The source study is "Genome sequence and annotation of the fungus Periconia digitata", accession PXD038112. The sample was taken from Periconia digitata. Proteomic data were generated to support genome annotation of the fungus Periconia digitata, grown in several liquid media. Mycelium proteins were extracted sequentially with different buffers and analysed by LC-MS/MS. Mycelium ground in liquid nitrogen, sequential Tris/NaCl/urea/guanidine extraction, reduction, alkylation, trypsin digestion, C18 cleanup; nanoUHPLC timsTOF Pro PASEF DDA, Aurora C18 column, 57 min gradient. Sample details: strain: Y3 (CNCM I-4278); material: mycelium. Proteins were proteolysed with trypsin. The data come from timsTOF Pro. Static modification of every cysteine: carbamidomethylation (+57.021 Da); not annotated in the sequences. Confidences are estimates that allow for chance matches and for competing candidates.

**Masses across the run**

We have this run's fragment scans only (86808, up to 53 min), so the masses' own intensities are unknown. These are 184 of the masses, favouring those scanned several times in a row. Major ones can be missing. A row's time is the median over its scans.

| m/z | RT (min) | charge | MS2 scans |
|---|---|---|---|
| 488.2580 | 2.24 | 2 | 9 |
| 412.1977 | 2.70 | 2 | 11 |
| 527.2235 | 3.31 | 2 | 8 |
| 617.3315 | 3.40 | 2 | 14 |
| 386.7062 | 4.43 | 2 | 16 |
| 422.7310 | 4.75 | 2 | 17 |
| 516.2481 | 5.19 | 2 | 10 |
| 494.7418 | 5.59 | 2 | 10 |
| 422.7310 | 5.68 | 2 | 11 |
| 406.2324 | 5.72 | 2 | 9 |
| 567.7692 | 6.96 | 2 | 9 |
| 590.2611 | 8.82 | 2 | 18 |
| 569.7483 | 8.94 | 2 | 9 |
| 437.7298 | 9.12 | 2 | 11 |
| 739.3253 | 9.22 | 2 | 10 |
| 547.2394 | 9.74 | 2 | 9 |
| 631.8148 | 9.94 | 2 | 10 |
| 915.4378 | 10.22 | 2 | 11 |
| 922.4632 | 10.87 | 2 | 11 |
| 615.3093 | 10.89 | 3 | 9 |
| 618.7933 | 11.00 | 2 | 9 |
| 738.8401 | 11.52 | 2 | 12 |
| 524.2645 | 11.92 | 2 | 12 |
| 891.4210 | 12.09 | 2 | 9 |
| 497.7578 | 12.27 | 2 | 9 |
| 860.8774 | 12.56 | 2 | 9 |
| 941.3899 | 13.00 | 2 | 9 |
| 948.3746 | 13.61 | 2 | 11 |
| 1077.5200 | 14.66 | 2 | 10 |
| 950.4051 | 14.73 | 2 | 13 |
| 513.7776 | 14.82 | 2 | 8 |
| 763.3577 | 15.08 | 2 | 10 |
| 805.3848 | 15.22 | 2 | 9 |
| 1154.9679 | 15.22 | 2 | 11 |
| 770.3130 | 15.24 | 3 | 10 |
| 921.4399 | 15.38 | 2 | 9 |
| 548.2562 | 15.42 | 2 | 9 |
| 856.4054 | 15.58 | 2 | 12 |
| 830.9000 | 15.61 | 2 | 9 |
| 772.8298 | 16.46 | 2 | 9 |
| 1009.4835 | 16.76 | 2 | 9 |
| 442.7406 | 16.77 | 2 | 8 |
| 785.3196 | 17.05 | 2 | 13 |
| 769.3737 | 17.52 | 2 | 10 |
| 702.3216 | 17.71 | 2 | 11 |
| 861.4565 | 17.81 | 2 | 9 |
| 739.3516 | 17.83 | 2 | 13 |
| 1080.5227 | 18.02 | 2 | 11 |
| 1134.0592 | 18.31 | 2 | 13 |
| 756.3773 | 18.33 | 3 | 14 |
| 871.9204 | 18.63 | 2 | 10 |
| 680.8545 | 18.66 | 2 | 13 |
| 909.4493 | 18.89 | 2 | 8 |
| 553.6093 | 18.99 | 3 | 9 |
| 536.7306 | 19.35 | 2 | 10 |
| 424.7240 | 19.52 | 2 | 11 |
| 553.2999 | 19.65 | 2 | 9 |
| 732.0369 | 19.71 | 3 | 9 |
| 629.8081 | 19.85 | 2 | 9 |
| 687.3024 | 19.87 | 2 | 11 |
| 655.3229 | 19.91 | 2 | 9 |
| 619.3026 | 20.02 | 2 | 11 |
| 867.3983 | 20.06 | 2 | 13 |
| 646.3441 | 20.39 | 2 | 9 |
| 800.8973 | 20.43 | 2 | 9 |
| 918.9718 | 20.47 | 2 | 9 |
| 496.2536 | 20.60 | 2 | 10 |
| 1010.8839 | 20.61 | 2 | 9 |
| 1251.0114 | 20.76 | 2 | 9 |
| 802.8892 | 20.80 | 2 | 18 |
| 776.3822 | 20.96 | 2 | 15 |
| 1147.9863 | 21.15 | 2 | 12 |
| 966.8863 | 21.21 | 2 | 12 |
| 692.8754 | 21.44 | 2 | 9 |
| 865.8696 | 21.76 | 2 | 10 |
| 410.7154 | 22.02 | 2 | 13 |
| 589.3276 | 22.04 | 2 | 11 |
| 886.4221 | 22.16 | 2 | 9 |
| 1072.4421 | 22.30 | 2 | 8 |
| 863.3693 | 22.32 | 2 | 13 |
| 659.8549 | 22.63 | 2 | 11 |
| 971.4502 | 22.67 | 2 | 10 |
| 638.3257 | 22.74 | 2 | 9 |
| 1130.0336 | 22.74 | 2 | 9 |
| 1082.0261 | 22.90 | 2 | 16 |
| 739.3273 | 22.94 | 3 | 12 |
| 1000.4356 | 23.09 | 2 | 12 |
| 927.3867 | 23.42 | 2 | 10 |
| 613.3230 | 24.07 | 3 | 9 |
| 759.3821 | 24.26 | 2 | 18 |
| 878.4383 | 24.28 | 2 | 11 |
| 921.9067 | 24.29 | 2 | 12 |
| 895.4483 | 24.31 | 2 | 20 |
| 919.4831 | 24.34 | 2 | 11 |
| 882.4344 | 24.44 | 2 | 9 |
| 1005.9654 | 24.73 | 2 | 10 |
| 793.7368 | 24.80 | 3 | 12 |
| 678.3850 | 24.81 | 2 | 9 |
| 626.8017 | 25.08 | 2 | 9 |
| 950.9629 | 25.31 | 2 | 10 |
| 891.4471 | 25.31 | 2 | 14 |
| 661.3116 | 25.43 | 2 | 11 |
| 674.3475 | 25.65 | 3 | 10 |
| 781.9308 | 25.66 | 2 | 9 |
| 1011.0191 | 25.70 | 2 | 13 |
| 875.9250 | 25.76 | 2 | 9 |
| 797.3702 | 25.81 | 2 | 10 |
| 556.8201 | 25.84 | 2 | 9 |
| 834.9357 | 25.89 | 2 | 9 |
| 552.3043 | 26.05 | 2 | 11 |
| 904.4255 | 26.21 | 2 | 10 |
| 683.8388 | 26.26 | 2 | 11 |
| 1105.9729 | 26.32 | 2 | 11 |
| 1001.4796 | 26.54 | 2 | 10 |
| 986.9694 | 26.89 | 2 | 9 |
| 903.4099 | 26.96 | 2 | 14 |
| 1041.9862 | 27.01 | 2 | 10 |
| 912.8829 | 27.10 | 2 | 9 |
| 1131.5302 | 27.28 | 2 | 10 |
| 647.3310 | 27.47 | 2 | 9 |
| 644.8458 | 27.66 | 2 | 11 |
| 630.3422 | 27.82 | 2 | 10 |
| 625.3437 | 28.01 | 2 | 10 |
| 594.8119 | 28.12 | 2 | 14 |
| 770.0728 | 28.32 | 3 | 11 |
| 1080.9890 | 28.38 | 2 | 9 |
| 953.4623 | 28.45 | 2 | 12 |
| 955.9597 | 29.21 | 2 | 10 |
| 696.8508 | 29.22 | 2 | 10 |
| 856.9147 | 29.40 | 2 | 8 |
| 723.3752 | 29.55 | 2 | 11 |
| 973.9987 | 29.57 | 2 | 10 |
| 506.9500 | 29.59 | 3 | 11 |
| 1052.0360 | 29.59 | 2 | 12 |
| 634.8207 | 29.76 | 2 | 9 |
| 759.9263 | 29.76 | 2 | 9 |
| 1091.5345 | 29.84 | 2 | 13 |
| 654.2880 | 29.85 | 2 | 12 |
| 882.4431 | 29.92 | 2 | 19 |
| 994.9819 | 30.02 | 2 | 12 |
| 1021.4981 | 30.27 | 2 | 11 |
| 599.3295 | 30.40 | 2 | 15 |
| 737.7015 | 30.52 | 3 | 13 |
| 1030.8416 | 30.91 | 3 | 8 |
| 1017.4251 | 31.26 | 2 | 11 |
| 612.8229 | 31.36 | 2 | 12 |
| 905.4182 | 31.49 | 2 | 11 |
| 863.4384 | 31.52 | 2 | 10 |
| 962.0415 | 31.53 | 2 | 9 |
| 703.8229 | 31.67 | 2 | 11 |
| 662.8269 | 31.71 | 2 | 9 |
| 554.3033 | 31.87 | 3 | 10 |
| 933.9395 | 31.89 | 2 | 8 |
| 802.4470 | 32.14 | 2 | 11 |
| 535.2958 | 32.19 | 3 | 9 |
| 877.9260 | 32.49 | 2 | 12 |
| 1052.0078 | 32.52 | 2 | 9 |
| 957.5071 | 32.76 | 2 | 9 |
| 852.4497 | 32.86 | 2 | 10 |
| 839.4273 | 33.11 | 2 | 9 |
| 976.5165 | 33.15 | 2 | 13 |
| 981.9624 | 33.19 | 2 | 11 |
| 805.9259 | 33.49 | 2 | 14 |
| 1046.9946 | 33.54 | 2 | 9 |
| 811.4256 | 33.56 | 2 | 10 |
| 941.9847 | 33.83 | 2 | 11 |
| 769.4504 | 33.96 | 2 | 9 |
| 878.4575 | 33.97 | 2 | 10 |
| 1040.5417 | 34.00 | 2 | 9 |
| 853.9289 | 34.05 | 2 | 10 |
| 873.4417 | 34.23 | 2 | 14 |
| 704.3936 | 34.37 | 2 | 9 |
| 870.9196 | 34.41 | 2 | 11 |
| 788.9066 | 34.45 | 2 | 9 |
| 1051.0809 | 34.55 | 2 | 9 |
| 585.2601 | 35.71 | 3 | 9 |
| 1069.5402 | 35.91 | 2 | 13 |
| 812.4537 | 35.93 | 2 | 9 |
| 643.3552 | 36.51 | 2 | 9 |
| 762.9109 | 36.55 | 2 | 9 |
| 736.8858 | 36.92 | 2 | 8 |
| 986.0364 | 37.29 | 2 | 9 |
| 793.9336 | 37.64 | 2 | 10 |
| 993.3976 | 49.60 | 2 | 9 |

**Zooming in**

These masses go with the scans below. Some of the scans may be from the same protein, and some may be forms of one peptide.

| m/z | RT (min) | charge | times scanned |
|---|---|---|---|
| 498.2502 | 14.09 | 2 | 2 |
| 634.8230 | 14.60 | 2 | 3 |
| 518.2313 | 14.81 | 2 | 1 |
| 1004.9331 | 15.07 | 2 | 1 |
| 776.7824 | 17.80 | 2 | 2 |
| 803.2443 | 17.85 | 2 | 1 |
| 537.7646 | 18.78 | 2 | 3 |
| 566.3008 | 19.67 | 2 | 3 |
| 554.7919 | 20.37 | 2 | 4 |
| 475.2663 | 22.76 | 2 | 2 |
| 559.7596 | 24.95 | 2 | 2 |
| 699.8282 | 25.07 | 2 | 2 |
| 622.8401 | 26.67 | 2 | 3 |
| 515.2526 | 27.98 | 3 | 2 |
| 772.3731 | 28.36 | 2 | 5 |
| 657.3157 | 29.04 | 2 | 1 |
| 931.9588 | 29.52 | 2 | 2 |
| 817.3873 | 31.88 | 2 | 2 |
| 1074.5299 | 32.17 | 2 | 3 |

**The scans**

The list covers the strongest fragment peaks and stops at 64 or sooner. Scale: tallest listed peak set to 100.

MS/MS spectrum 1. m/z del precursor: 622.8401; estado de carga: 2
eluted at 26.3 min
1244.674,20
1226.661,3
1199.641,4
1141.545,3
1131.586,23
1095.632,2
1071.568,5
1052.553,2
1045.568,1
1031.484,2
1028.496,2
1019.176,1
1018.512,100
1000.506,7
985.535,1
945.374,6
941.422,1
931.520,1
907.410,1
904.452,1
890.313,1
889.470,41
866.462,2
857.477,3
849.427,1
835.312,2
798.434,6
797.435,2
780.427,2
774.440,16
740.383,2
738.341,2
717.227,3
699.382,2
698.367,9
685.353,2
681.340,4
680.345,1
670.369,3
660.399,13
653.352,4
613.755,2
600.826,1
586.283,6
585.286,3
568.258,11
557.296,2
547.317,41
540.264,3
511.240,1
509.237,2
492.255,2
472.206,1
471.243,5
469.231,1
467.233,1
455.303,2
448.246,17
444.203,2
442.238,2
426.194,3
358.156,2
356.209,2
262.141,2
Labelled peaks: 448.246 y(4) | 547.317 y(5) | 660.399 y(6) | 774.440 y(7) | 889.470 y(8) | 1018.512 y(9) | 1131.586 y(10) | 356.209 b(3) | 471.243 b(4) | 585.286 b(5) | 698.367 b(6) | 797.435 b(7) | 1000.506 y(9)-18 | 557.296 y(10)-18^2 | 568.258 b(5)-17 | 681.340 b(6)-17 | 866.462 b(8)-18 | 1052.553 b(10)-18 | 670.369 a(6) | 1244.674 parent | 358.156 int(IED)
Possible sequences: {"LIEDNIVSVSR": "confident, 99%"}
Source protein: MPN domain-containing protein (PDIGIT_LOCUS7997, A0A9W4XKG4)

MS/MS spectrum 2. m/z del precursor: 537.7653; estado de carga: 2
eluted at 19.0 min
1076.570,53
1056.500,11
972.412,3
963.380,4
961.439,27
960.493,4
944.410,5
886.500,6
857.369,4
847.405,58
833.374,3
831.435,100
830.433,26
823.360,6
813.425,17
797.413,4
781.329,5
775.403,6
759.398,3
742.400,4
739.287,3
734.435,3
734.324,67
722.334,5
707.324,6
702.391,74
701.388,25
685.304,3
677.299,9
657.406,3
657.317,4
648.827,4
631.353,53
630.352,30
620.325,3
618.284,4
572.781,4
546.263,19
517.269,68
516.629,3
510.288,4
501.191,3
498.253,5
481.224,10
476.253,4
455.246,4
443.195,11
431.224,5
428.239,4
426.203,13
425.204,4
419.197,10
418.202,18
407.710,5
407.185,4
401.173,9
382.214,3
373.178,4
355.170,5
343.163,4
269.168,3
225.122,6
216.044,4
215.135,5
Labelled peaks: 546.263 y(5) | 677.299 y(6) | 734.324 y(7) | 847.405 y(8) | 961.439 y(9) | 481.224 y(9)^2 | 944.410 y(9)-17
Possible sequences: {"LNLGMNDAAR": "fairly confident, 85%"}
Source protein: Uncharacterized protein (PDIGIT_LOCUS6940, A0A9W4XJH2)
Likely interfering peptide: EIEAIVNER [z=2] - 418.202 y(3) | 517.269 y(4) | 630.352 y(5) | 701.388 y(6) | 830.433 y(7)

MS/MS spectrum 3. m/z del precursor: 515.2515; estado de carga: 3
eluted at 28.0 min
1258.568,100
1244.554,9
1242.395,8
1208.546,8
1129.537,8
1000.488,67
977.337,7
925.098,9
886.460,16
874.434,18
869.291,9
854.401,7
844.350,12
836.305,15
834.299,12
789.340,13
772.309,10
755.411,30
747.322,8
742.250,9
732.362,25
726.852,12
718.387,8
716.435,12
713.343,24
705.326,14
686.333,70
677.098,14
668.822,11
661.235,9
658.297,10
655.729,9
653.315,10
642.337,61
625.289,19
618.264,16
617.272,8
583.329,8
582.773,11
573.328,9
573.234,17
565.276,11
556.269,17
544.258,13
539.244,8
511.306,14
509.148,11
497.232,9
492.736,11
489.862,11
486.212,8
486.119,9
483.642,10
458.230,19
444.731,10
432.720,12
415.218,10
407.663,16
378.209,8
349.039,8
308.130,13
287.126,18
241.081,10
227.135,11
Labelled peaks: 511.306 y(4) | 642.337 y(5) | 755.411 y(6) | 378.209 y(6)^2 | 886.460 y(7) | 1000.488 y(8) | 1129.537 y(9) | 565.276 y(9)^2 | 1258.568 y(10) | 686.333 y(11)^2 | 415.218 b(4) | 544.258 b(5) | 658.297 b(6) | 789.340 b(7) | 556.269 y(9)-18^2 | 713.343 y(12)-17^2 | 772.309 b(7)-17 | 486.212 int(LEEN)
Possible sequences: {"TALEENMLMNLHK": "confident, 99%"}
Source protein: MPN domain-containing protein (PDIGIT_LOCUS7997, A0A9W4XKG4)

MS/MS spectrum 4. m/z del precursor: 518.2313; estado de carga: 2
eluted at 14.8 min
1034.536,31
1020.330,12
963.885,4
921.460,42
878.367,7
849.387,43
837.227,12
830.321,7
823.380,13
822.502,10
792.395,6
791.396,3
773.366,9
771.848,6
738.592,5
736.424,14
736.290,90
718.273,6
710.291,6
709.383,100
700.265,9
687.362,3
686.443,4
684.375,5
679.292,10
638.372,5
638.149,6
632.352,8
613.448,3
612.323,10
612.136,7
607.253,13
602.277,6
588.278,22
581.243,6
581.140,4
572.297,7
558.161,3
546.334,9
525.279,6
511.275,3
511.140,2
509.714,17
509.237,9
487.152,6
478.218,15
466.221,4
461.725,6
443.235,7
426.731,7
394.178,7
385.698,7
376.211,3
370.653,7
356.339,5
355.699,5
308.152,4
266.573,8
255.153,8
Labelled peaks: 478.218 y(4) | 607.253 y(5) | 736.290 y(6) | 849.387 y(7) | 509.237 parent-18^2 | 509.714 parent-17^2
Possible sequences: {"WLEEESDK": "leaning, 75%"}
Source protein: Uncharacterized protein (PDIGIT_LOCUS3309, A0A9W4U6I2), if the peptide is right

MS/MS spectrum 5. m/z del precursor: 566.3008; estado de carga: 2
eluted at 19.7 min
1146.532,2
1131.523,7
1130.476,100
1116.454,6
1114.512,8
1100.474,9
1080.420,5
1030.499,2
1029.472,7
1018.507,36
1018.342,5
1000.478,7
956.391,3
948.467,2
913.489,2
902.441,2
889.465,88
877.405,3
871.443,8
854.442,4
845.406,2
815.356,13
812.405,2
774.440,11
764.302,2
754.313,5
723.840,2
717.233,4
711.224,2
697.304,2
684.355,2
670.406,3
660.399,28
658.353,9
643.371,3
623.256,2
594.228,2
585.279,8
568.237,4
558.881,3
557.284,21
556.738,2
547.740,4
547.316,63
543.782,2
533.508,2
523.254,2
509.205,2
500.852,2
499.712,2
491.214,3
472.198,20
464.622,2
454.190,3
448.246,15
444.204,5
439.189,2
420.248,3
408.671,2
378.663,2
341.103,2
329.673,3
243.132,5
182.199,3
Compared with scan 1, the neutral mass is about 113.08 Da lighter. Recurring here: scan 1's y(4), y(5), y(6), y(7), y(8) and y(9). Shifted by that mass: scan 1's b(3) to 243.132 (b(2) here), b(5) to 472.198 (b(4) here), b(6) to 585.279 (b(5) here), b(7) to 684.355 (b(6) here).
Labelled peaks: 448.246 y(4) | 547.316 y(5) | 660.399 y(6) | 774.440 y(7) | 889.465 y(8) | 1018.507 y(9) | 243.132 b(2) | 472.198 b(4) | 585.279 b(5) | 684.355 b(6) | 643.371 y(6)-17 | 454.190 b(4)-18 | 444.204 a(4) | 557.284 a(5)
Possible sequences: {"IEDNIVSVSR": "confident, 99%"}
Source protein: MPN domain-containing protein (PDIGIT_LOCUS7997, A0A9W4XKG4)

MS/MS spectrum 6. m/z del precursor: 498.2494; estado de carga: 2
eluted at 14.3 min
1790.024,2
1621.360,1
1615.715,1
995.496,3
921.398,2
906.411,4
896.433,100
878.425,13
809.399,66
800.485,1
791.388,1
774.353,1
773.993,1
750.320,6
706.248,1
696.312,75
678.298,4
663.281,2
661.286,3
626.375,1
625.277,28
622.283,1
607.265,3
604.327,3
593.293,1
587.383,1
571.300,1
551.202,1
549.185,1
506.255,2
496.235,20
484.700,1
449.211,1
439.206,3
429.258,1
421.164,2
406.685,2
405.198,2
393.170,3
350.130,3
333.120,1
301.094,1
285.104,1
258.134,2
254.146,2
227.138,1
Labelled peaks: 496.235 y(4) | 625.277 y(5) | 696.312 y(6) | 809.399 y(7) | 405.198 y(7)^2 | 896.433 y(8) | 607.265 y(5)-18 | 678.298 y(6)-18 | 791.388 y(7)-18 | 878.425 y(8)-18 | 995.496 parent | 350.130 int(EGY)
Possible sequences: {"VSLAEGYEK": "confident, 99%"}
Source protein: MPN domain-containing protein (PDIGIT_LOCUS7997, A0A9W4XKG4)

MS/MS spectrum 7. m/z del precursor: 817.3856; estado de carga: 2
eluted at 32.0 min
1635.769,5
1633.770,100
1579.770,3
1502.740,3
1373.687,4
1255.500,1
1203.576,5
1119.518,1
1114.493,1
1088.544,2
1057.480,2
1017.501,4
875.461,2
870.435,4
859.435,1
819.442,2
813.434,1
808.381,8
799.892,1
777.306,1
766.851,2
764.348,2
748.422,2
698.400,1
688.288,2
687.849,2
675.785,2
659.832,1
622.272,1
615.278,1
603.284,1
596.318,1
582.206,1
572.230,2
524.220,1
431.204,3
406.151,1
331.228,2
Labelled peaks: 331.228 y(3) | 698.400 y(6) | 813.434 y(7) | 870.435 y(8) | 1017.501 y(9) | 1088.544 y(10) | 1203.576 y(11) | 1373.687 y(13) | 1502.740 y(14) | 431.204 b(4) | 808.381 parent-18^2 | 1633.770 parent
Possible sequences: {"MEGLDAFGDHVMAIK": "confident, 99%"}
Source protein: Uncharacterized protein (PDIGIT_LOCUS3309, A0A9W4U6I2)

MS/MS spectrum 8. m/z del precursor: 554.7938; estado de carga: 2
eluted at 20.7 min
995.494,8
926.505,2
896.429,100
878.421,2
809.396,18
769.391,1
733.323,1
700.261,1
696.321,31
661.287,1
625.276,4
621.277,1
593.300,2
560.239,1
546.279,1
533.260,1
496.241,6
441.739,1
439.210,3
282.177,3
Relative to scan 6, the neutral mass is about 113.09 Da heavier. Recurring here: that scan's y(4), y(5), y(6), y(7) and y(8).
Labelled peaks: 439.210 y(3) | 496.241 y(4) | 625.276 y(5) | 696.321 y(6) | 809.396 y(7) | 896.429 y(8) | 995.494 y(9) | 878.421 y(8)-18 | 282.177 b(3)-18 | 546.279 parent-17^2
Possible sequences: {"LVSLAEGYEK": "confident, 99%"}
Source protein: MPN domain-containing protein (PDIGIT_LOCUS7997, A0A9W4XKG4)

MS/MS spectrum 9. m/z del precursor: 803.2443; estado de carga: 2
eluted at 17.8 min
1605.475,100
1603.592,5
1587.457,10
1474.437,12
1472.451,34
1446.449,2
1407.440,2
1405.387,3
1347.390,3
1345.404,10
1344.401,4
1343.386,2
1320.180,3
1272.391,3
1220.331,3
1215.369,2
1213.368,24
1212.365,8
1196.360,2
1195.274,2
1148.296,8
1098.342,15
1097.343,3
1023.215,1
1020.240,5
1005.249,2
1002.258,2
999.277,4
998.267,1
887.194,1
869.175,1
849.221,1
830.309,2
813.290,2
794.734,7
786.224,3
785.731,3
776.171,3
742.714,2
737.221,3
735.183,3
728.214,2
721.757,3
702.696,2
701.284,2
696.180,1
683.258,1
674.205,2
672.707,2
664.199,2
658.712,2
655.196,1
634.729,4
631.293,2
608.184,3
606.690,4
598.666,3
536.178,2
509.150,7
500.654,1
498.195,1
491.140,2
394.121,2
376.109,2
Labelled peaks: 394.121 y(3) | 509.150 y(4) | 776.171 y(6) | 1020.240 y(8) | 1148.296 y(10) | 1347.390 y(12) | 701.284 b(8) | 998.267 b(10) | 1097.343 b(11) | 1212.365 b(12) | 1343.386 b(13) | 1472.451 b(14) | 491.140 y(4)-18 | 887.194 y(7)-18 | 498.195 b(6)-17 | 813.290 b(9)-17 | 794.734 parent-17^2
Possible sequences: {"SNGQAGADEDVDMED, carrying an iron(III) ion in place of three protons (+52.911 Da) at an undetermined site": "fairly confident, 90%"}
Source protein: MPN domain-containing protein (PDIGIT_LOCUS7997, A0A9W4XKG4)

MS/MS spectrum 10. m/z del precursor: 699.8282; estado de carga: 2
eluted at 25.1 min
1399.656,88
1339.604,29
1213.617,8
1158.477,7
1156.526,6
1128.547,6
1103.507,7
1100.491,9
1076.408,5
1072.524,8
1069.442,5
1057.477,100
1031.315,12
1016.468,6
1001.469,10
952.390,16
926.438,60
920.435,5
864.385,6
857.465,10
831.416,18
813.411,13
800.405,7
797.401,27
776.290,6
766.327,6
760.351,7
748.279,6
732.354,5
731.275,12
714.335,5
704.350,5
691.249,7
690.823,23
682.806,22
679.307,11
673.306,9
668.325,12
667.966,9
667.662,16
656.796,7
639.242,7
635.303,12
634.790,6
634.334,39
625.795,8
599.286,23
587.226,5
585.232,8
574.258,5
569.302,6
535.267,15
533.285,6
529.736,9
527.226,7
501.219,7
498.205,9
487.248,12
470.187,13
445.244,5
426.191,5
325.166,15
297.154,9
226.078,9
Labelled peaks: 535.267 y(5) | 634.334 y(6) | 797.401 y(7) | 926.438 y(8) | 1057.477 y(9) | 864.385 b(8) | 226.078 b(3)-17 | 585.232 b(6)-17 | 690.823 parent-18^2
Possible sequences: {"ANGVMEYVETSAK": "fairly confident, 90%"}
Source protein: Uncharacterized protein (PDIGIT_LOCUS6940, A0A9W4XJH2)

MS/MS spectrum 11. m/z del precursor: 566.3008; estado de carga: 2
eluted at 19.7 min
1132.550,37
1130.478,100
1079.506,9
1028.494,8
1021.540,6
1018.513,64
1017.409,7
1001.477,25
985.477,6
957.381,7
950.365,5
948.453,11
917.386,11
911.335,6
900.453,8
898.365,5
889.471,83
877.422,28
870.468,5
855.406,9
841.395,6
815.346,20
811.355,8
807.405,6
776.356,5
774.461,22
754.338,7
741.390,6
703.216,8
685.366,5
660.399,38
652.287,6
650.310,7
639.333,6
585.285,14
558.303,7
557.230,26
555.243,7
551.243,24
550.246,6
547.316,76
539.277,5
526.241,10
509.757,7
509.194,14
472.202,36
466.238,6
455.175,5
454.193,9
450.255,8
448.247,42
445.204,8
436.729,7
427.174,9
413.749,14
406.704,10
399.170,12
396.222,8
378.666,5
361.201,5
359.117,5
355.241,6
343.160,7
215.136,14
The same precursor as scan 5 and at about the same time. Recurring here: that scan's b(4), b(5), y(4), y(5), y(6), y(8) and y(9).
Labelled peaks: 448.247 y(4) | 547.316 y(5) | 660.399 y(6) | 889.471 y(8) | 1018.513 y(9) | 509.757 y(9)^2 | 472.202 b(4) | 585.285 b(5) | 870.468 b(8) | 436.729 y(8)-17^2 | 1001.477 y(9)-17 | 454.193 b(4)-18 | 455.175 b(4)-17 | 215.136 a(2) | 343.160 int(DNI) | 359.117 int(EDN)
Possible sequences: {"IEDNIVSVSR": "confident, 99%"}
Source protein: MPN domain-containing protein (PDIGIT_LOCUS7997, A0A9W4XKG4)

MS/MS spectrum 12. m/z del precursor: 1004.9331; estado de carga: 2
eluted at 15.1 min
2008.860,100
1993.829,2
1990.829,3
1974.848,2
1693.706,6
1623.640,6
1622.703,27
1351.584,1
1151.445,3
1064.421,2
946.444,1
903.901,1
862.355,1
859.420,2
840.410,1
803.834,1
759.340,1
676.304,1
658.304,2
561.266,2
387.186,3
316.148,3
Labelled peaks: 561.266 y(5) | 676.304 y(6) | 862.355 y(8) | 1064.421 y(10) | 1151.445 y(11) | 1351.584 y(13) | 1622.703 y(16) | 1693.706 y(17) | 903.901 y(18)^2 | 316.148 b(3) | 387.186 b(4) | 658.304 b(7) | 759.340 b(8) | 840.410 b(9)-18 | 2008.860 parent
Possible sequences: {"SDLAPSSTVSSDDADSANNR": "confident, 99%"}
Source protein: Uncharacterized protein (PDIGIT_LOCUS6940, A0A9W4XJH2)

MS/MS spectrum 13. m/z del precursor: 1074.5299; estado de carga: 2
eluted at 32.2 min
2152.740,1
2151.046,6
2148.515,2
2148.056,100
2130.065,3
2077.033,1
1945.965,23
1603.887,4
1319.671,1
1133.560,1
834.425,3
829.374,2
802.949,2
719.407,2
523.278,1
Labelled peaks: 523.278 y(4) | 719.407 y(6) | 834.425 y(7) | 1133.560 y(10) | 1319.671 y(12) | 1945.965 y(19) | 2077.033 y(20) | 829.374 b(9)
Possible sequences: {"AMPQSGTGVSVEAVDPVFQTK": "fairly confident, 90%"}
Source protein: MPN domain-containing protein (PDIGIT_LOCUS7997, A0A9W4XKG4)

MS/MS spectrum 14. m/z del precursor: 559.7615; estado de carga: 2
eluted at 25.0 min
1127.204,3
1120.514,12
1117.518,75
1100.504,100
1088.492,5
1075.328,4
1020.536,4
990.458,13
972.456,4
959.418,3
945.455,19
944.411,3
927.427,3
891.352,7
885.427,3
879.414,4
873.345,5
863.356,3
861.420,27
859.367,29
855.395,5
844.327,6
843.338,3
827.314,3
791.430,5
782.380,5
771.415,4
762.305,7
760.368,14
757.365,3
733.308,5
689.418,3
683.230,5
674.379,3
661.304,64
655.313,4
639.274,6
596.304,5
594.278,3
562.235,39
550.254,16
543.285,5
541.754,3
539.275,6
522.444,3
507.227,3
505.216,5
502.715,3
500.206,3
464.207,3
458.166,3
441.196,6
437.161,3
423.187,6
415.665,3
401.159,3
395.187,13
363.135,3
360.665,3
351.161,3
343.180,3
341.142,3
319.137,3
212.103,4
Labelled peaks: 319.137 y(2) | 505.216 y(3) | 562.235 y(4) | 661.304 y(5) | 760.368 y(6) | 861.420 y(7) | 990.458 y(8) | 972.456 y(8)-18 | 341.142 b(3)-18 | 441.196 b(4)-17 | 539.275 b(5)-18 | 596.304 b(6)-18 | 782.380 b(7)-18
Possible sequences: {"QETVVGWYH": "confident, 99%"}
Source protein: MPN domain-containing protein (PDIGIT_LOCUS7997, A0A9W4XKG4)

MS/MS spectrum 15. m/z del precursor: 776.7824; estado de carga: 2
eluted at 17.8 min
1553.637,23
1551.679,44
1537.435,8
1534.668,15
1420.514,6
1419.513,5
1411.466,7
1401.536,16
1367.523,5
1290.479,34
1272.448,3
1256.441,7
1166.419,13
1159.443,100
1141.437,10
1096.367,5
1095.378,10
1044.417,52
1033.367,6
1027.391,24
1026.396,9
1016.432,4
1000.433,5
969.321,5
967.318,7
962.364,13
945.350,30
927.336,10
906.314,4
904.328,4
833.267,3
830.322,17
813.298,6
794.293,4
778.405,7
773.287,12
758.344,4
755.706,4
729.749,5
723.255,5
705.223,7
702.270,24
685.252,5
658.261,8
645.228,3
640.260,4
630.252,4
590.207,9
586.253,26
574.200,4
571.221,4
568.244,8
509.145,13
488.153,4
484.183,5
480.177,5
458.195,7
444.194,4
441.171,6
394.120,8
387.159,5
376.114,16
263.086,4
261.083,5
Compared with scan 9, this peptide measures about 52.92 Da lighter. Shared peaks include that scan's y(3) and y(4). Shifted by that mass: that scan's b(10) to 945.350, b(11) to 1044.417, b(12) to 1159.443, b(13) to 1290.479, b(14) to 1419.513.
Labelled peaks: 263.086 y(2) | 394.120 y(3) | 509.145 y(4) | 723.255 y(6) | 967.318 y(8) | 1095.378 y(10) | 1166.419 y(11) | 387.159 b(4) | 458.195 b(5) | 586.253 b(7) | 830.322 b(9) | 945.350 b(10) | 1044.417 b(11) | 1159.443 b(12) | 1290.479 b(13) | 1419.513 b(14) | 376.114 y(3)-18 | 590.207 y(5)-18 | 705.223 y(6)-18 | 441.171 b(5)-17 | 568.244 b(7)-18 | 813.298 b(9)-17 | 927.336 b(10)-18 | 1026.396 b(11)-18 | 1027.391 b(11)-17 | 1141.437 b(12)-18 | 1401.536 b(14)-18 | 1420.514 b(14) iso1
Possible sequences: {"SNGQAGADEDVDMED": "confident, 99%"}
Source protein: MPN domain-containing protein (PDIGIT_LOCUS7997, A0A9W4XKG4)

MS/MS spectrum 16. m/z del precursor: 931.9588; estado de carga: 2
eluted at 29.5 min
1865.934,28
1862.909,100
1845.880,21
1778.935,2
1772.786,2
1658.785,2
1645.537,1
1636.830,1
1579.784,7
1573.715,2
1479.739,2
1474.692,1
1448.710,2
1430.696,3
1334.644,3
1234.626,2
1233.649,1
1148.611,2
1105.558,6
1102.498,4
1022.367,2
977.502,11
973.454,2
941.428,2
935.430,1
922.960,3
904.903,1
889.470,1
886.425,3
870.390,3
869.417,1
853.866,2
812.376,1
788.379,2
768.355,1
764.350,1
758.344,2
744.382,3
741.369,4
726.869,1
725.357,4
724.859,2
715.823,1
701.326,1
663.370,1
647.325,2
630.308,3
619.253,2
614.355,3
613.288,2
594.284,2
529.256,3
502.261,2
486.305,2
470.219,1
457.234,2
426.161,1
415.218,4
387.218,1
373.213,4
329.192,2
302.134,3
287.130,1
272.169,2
Labelled peaks: 272.169 y(2) | 373.213 y(3) | 486.305 y(4) | 614.355 y(5) | 977.502 y(8) | 1105.558 y(9) | 1448.710 y(12) | 724.859 y(12)^2 | 302.134 b(3) | 415.218 b(4) | 529.256 b(5) | 630.308 b(6) | 886.425 b(8) | 973.454 b(9) | 1430.696 y(12)-18 | 613.288 b(6)-17 | 922.960 parent-18^2 | 1862.909 parent
Possible sequences: {"SVDINTQQSFEQLTPR": "confident, 99%"}
Source protein: MPN domain-containing protein (PDIGIT_LOCUS7997, A0A9W4XKG4)

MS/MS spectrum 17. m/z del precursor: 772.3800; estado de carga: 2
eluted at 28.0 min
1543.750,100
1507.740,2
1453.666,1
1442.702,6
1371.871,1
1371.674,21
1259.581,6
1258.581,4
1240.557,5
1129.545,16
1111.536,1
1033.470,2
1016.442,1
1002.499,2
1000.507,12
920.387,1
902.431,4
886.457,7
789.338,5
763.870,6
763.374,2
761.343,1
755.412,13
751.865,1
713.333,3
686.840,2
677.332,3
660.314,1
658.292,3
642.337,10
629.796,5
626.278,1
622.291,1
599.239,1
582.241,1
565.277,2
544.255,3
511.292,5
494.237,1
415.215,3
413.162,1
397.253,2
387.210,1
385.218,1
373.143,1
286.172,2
Same neutral mass as scan 3, in a different charge state and at about the same time. The peaks in common include scan 3's b(7), y(5), y(6), y(7), y(8), y(9), y(9)^2 and y(10).
Labelled peaks: 397.253 y(3) | 511.292 y(4) | 642.337 y(5) | 755.412 y(6) | 886.457 y(7) | 1000.507 y(8) | 1129.545 y(9) | 565.277 y(9)^2 | 1258.581 y(10) | 629.796 y(10)^2 | 1371.674 y(11) | 1442.702 y(12) | 286.172 b(3) | 415.215 b(4) | 544.255 b(5) | 658.292 b(6) | 789.338 b(7) | 902.431 b(8) | 1033.470 b(9) | 1111.536 y(9)-18 | 1240.557 y(10)-18 | 677.332 y(11)-18^2 | 713.333 y(12)-17^2 | 1016.442 b(9)-17 | 761.343 a(7) | 763.374 parent-18^2 | 763.870 parent-17^2 | 1543.750 parent | 1259.581 y(10) iso1
Possible sequences: {"TALEENMLMNLHK": "confident, 99%"}
Source protein: MPN domain-containing protein (PDIGIT_LOCUS7997, A0A9W4XKG4)

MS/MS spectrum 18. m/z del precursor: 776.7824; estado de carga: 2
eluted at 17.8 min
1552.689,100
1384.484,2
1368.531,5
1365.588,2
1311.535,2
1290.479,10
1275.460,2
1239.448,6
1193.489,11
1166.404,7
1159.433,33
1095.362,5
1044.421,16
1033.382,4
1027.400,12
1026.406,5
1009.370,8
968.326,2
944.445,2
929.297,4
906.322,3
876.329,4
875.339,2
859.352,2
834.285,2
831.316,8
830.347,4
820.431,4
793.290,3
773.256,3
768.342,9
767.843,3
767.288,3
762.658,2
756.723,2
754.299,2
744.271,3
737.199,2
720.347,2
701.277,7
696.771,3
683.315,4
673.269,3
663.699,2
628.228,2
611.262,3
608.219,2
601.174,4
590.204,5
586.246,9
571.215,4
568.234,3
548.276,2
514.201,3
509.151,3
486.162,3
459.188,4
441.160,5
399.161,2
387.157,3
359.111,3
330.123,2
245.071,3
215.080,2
The same precursor as scan 15 and at about the same time. Recurring here: scan 15's b(4), b(7), b(11), b(12), b(13), y(4), y(10) and y(11).
Labelled peaks: 509.151 y(4) | 608.219 y(5) | 1095.362 y(10) | 1166.404 y(11) | 387.157 b(4) | 586.246 b(7) | 701.277 b(8) | 1044.421 b(11) | 1159.433 b(12) | 1290.479 b(13) | 245.071 y(2)-18 | 590.204 y(5)-18 | 834.285 y(7)-18 | 441.160 b(5)-17 | 568.234 b(7)-18 | 1026.406 b(11)-18 | 1027.400 b(11)-17
Possible sequences: {"SNGQAGADEDVDMED": "confident, 99%"}
Source protein: MPN domain-containing protein (PDIGIT_LOCUS7997, A0A9W4XKG4)

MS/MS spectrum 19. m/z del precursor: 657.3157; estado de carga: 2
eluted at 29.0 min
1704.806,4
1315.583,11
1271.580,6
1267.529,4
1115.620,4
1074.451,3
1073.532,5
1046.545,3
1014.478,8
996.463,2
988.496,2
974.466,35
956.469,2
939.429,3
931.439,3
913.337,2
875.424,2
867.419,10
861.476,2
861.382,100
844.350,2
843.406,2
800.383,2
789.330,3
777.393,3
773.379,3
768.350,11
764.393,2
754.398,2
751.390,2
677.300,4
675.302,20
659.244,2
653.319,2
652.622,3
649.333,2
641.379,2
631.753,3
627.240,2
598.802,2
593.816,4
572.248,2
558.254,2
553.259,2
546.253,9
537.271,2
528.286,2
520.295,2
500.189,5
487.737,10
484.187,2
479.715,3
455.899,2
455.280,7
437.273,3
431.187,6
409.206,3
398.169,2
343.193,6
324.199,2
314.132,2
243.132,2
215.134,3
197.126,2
Labelled peaks: 653.319 y(5) | 768.350 y(6) | 867.419 y(7) | 1014.478 y(8) | 520.295 y(4)-18 | 996.463 y(8)-18 | 528.286 b(5)-18
Possible sequences: {"LGEFVDDYTVR": "leaning, 80%"}
Source protein: MPN domain-containing protein (PDIGIT_LOCUS7997, A0A9W4XKG4), if the peptide is right

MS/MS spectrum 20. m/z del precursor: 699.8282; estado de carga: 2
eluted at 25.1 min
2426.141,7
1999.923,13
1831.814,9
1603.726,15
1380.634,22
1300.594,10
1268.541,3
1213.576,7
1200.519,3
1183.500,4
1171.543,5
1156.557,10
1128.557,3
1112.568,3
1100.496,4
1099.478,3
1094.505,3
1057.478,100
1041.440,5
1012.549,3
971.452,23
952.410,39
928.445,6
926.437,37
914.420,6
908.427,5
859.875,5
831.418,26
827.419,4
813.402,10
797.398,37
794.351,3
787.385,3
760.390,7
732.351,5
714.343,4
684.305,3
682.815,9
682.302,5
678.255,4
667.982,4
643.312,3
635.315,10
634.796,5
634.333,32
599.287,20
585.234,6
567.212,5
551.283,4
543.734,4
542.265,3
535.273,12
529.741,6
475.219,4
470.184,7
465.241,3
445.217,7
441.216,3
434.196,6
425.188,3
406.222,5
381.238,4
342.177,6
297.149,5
The same precursor as scan 10 and at about the same time. The peaks in common include scan 10's y(5), y(6), y(7), y(8) and y(9).
Labelled peaks: 406.222 y(4) | 535.273 y(5) | 634.333 y(6) | 797.398 y(7) | 926.437 y(8) | 1057.478 y(9) | 1156.557 y(10) | 1213.576 y(11) | 342.177 b(4) | 908.427 y(8)-18 | 585.234 b(6)-17
Possible sequences: {"ANGVMEYVETSAK": "confident, 99%"}
Source protein: Uncharacterized protein (PDIGIT_LOCUS6940, A0A9W4XJH2)

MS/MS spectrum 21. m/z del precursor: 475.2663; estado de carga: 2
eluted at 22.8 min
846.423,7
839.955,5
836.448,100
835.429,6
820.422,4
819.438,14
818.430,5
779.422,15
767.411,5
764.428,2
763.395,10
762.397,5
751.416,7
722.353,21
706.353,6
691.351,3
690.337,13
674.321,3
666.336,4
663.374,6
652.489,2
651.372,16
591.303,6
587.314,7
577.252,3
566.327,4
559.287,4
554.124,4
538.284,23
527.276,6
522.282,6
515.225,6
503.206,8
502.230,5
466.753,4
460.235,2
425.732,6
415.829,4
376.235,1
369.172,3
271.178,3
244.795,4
Labelled peaks: 538.284 y(4) | 651.372 y(5) | 779.422 y(6) | 836.448 y(7) | 690.337 b(6) | 762.397 y(6)-17 | 818.430 y(7)-18 | 819.438 y(7)-17 | 271.178 a(3) | 466.753 parent-17^2
Possible sequences: {"LGQLYDIK": "confident, 99%"}
Source protein: Uncharacterized protein (PDIGIT_LOCUS3309, A0A9W4U6I2)

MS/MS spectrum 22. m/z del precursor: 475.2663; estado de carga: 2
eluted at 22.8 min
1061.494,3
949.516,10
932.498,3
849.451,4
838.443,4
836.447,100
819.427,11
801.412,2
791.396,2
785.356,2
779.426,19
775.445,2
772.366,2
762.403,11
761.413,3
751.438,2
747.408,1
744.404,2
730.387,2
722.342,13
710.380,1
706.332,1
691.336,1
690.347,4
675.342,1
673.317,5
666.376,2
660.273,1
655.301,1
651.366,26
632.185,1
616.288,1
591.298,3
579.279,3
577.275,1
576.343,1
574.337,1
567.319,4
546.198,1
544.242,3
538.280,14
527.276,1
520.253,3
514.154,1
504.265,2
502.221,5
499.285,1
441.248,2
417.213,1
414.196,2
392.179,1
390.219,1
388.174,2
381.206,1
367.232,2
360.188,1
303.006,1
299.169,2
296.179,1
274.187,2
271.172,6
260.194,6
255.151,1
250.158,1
The same precursor as scan 21 and at about the same time. Shared peaks include scan 21's b(6), y(4), y(5), y(6) and y(7).
Labelled peaks: 260.194 y(2) | 538.280 y(4) | 651.366 y(5) | 779.426 y(6) | 390.219 y(6)^2 | 836.447 y(7) | 299.169 b(3) | 690.347 b(6) | 761.413 y(6)-18 | 762.403 y(6)-17 | 381.206 y(6)-18^2 | 819.427 y(7)-17 | 673.317 b(6)-17 | 271.172 a(3) | 392.179 int(LYD)
Possible sequences: {"LGQLYDIK": "confident, 99%"}
Source protein: Uncharacterized protein (PDIGIT_LOCUS3309, A0A9W4U6I2)

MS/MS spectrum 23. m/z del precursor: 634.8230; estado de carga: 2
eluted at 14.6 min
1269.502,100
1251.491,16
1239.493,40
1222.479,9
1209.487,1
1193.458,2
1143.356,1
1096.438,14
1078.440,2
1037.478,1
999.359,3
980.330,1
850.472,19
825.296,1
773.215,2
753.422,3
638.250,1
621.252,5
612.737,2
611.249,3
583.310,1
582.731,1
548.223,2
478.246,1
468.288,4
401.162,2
Labelled peaks: 753.422 y(7) | 850.472 y(8) | 401.162 b(4)-18
Possible sequences: {"ESTTPPSPVPTR": "tentative, 60%"}
Source protein: Uncharacterized protein (PDIGIT_LOCUS3309, A0A9W4U6I2), if the peptide is right

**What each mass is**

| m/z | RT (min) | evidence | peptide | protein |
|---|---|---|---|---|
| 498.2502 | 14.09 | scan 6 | VSLAEGYEK | MPN domain-containing protein (A0A9W4XKG4) |
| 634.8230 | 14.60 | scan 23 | ESTTPPSPVPTR (uncertain) | Uncharacterized protein (A0A9W4U6I2), if the peptide is right |
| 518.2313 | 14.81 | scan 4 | WLEEESDK (uncertain) | Uncharacterized protein (A0A9W4U6I2), if the peptide is right |
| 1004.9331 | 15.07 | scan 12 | SDLAPSSTVSSDDADSANNR | Uncharacterized protein (A0A9W4XJH2) |
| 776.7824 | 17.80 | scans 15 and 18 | SNGQAGADEDVDMED | MPN domain-containing protein (A0A9W4XKG4) |
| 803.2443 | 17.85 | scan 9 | SNGQAGADEDVDMED + an iron(III) ion in place of three protons (+52.911 Da) (site open) | MPN domain-containing protein (A0A9W4XKG4) |
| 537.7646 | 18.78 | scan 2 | LNLGMNDAAR | Uncharacterized protein (A0A9W4XJH2) |
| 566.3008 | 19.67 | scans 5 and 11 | IEDNIVSVSR | MPN domain-containing protein (A0A9W4XKG4) |
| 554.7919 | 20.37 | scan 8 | LVSLAEGYEK | MPN domain-containing protein (A0A9W4XKG4) |
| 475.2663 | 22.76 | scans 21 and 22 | LGQLYDIK | Uncharacterized protein (A0A9W4U6I2) |
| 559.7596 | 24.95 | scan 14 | QETVVGWYH | MPN domain-containing protein (A0A9W4XKG4) |
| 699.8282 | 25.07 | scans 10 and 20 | ANGVMEYVETSAK | Uncharacterized protein (A0A9W4XJH2) |
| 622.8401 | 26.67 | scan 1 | LIEDNIVSVSR | MPN domain-containing protein (A0A9W4XKG4) |
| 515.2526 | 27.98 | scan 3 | TALEENMLMNLHK | MPN domain-containing protein (A0A9W4XKG4) |
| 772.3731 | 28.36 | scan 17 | TALEENMLMNLHK | MPN domain-containing protein (A0A9W4XKG4) |
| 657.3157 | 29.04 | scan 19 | LGEFVDDYTVR (uncertain) | MPN domain-containing protein (A0A9W4XKG4), if the peptide is right |
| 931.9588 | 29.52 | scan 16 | SVDINTQQSFEQLTPR | MPN domain-containing protein (A0A9W4XKG4) |
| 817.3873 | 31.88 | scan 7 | MEGLDAFGDHVMAIK | Uncharacterized protein (A0A9W4U6I2) |
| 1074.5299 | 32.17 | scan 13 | AMPQSGTGVSVEAVDPVFQTK | MPN domain-containing protein (A0A9W4XKG4) |

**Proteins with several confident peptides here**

- Scans 1, 3, 5, 6, 8, 9, 11, 13, 14, 15, 16, 17 and 18: 9 peptides of MPN domain-containing protein (PDIGIT_LOCUS7997, A0A9W4XKG4). These scans cover residues 77-97, 108-116, 127-142, 213-225, 251-260, 294-304 and 320-334 of its 334 residues. Scan 19 may belong here too.
- Scans 2, 10, 12 and 20: 3 peptides of Uncharacterized protein (PDIGIT_LOCUS6940, A0A9W4XJH2). These scans cover residues 154-173, 186-198 and 245-254 of its 267 residues.
- Scans 7, 21 and 22: 2 peptides of Uncharacterized protein (PDIGIT_LOCUS3309, A0A9W4U6I2). These scans cover residues 147-161 and 219-226 of its 442 residues. Scans 4 and 23 may belong here too.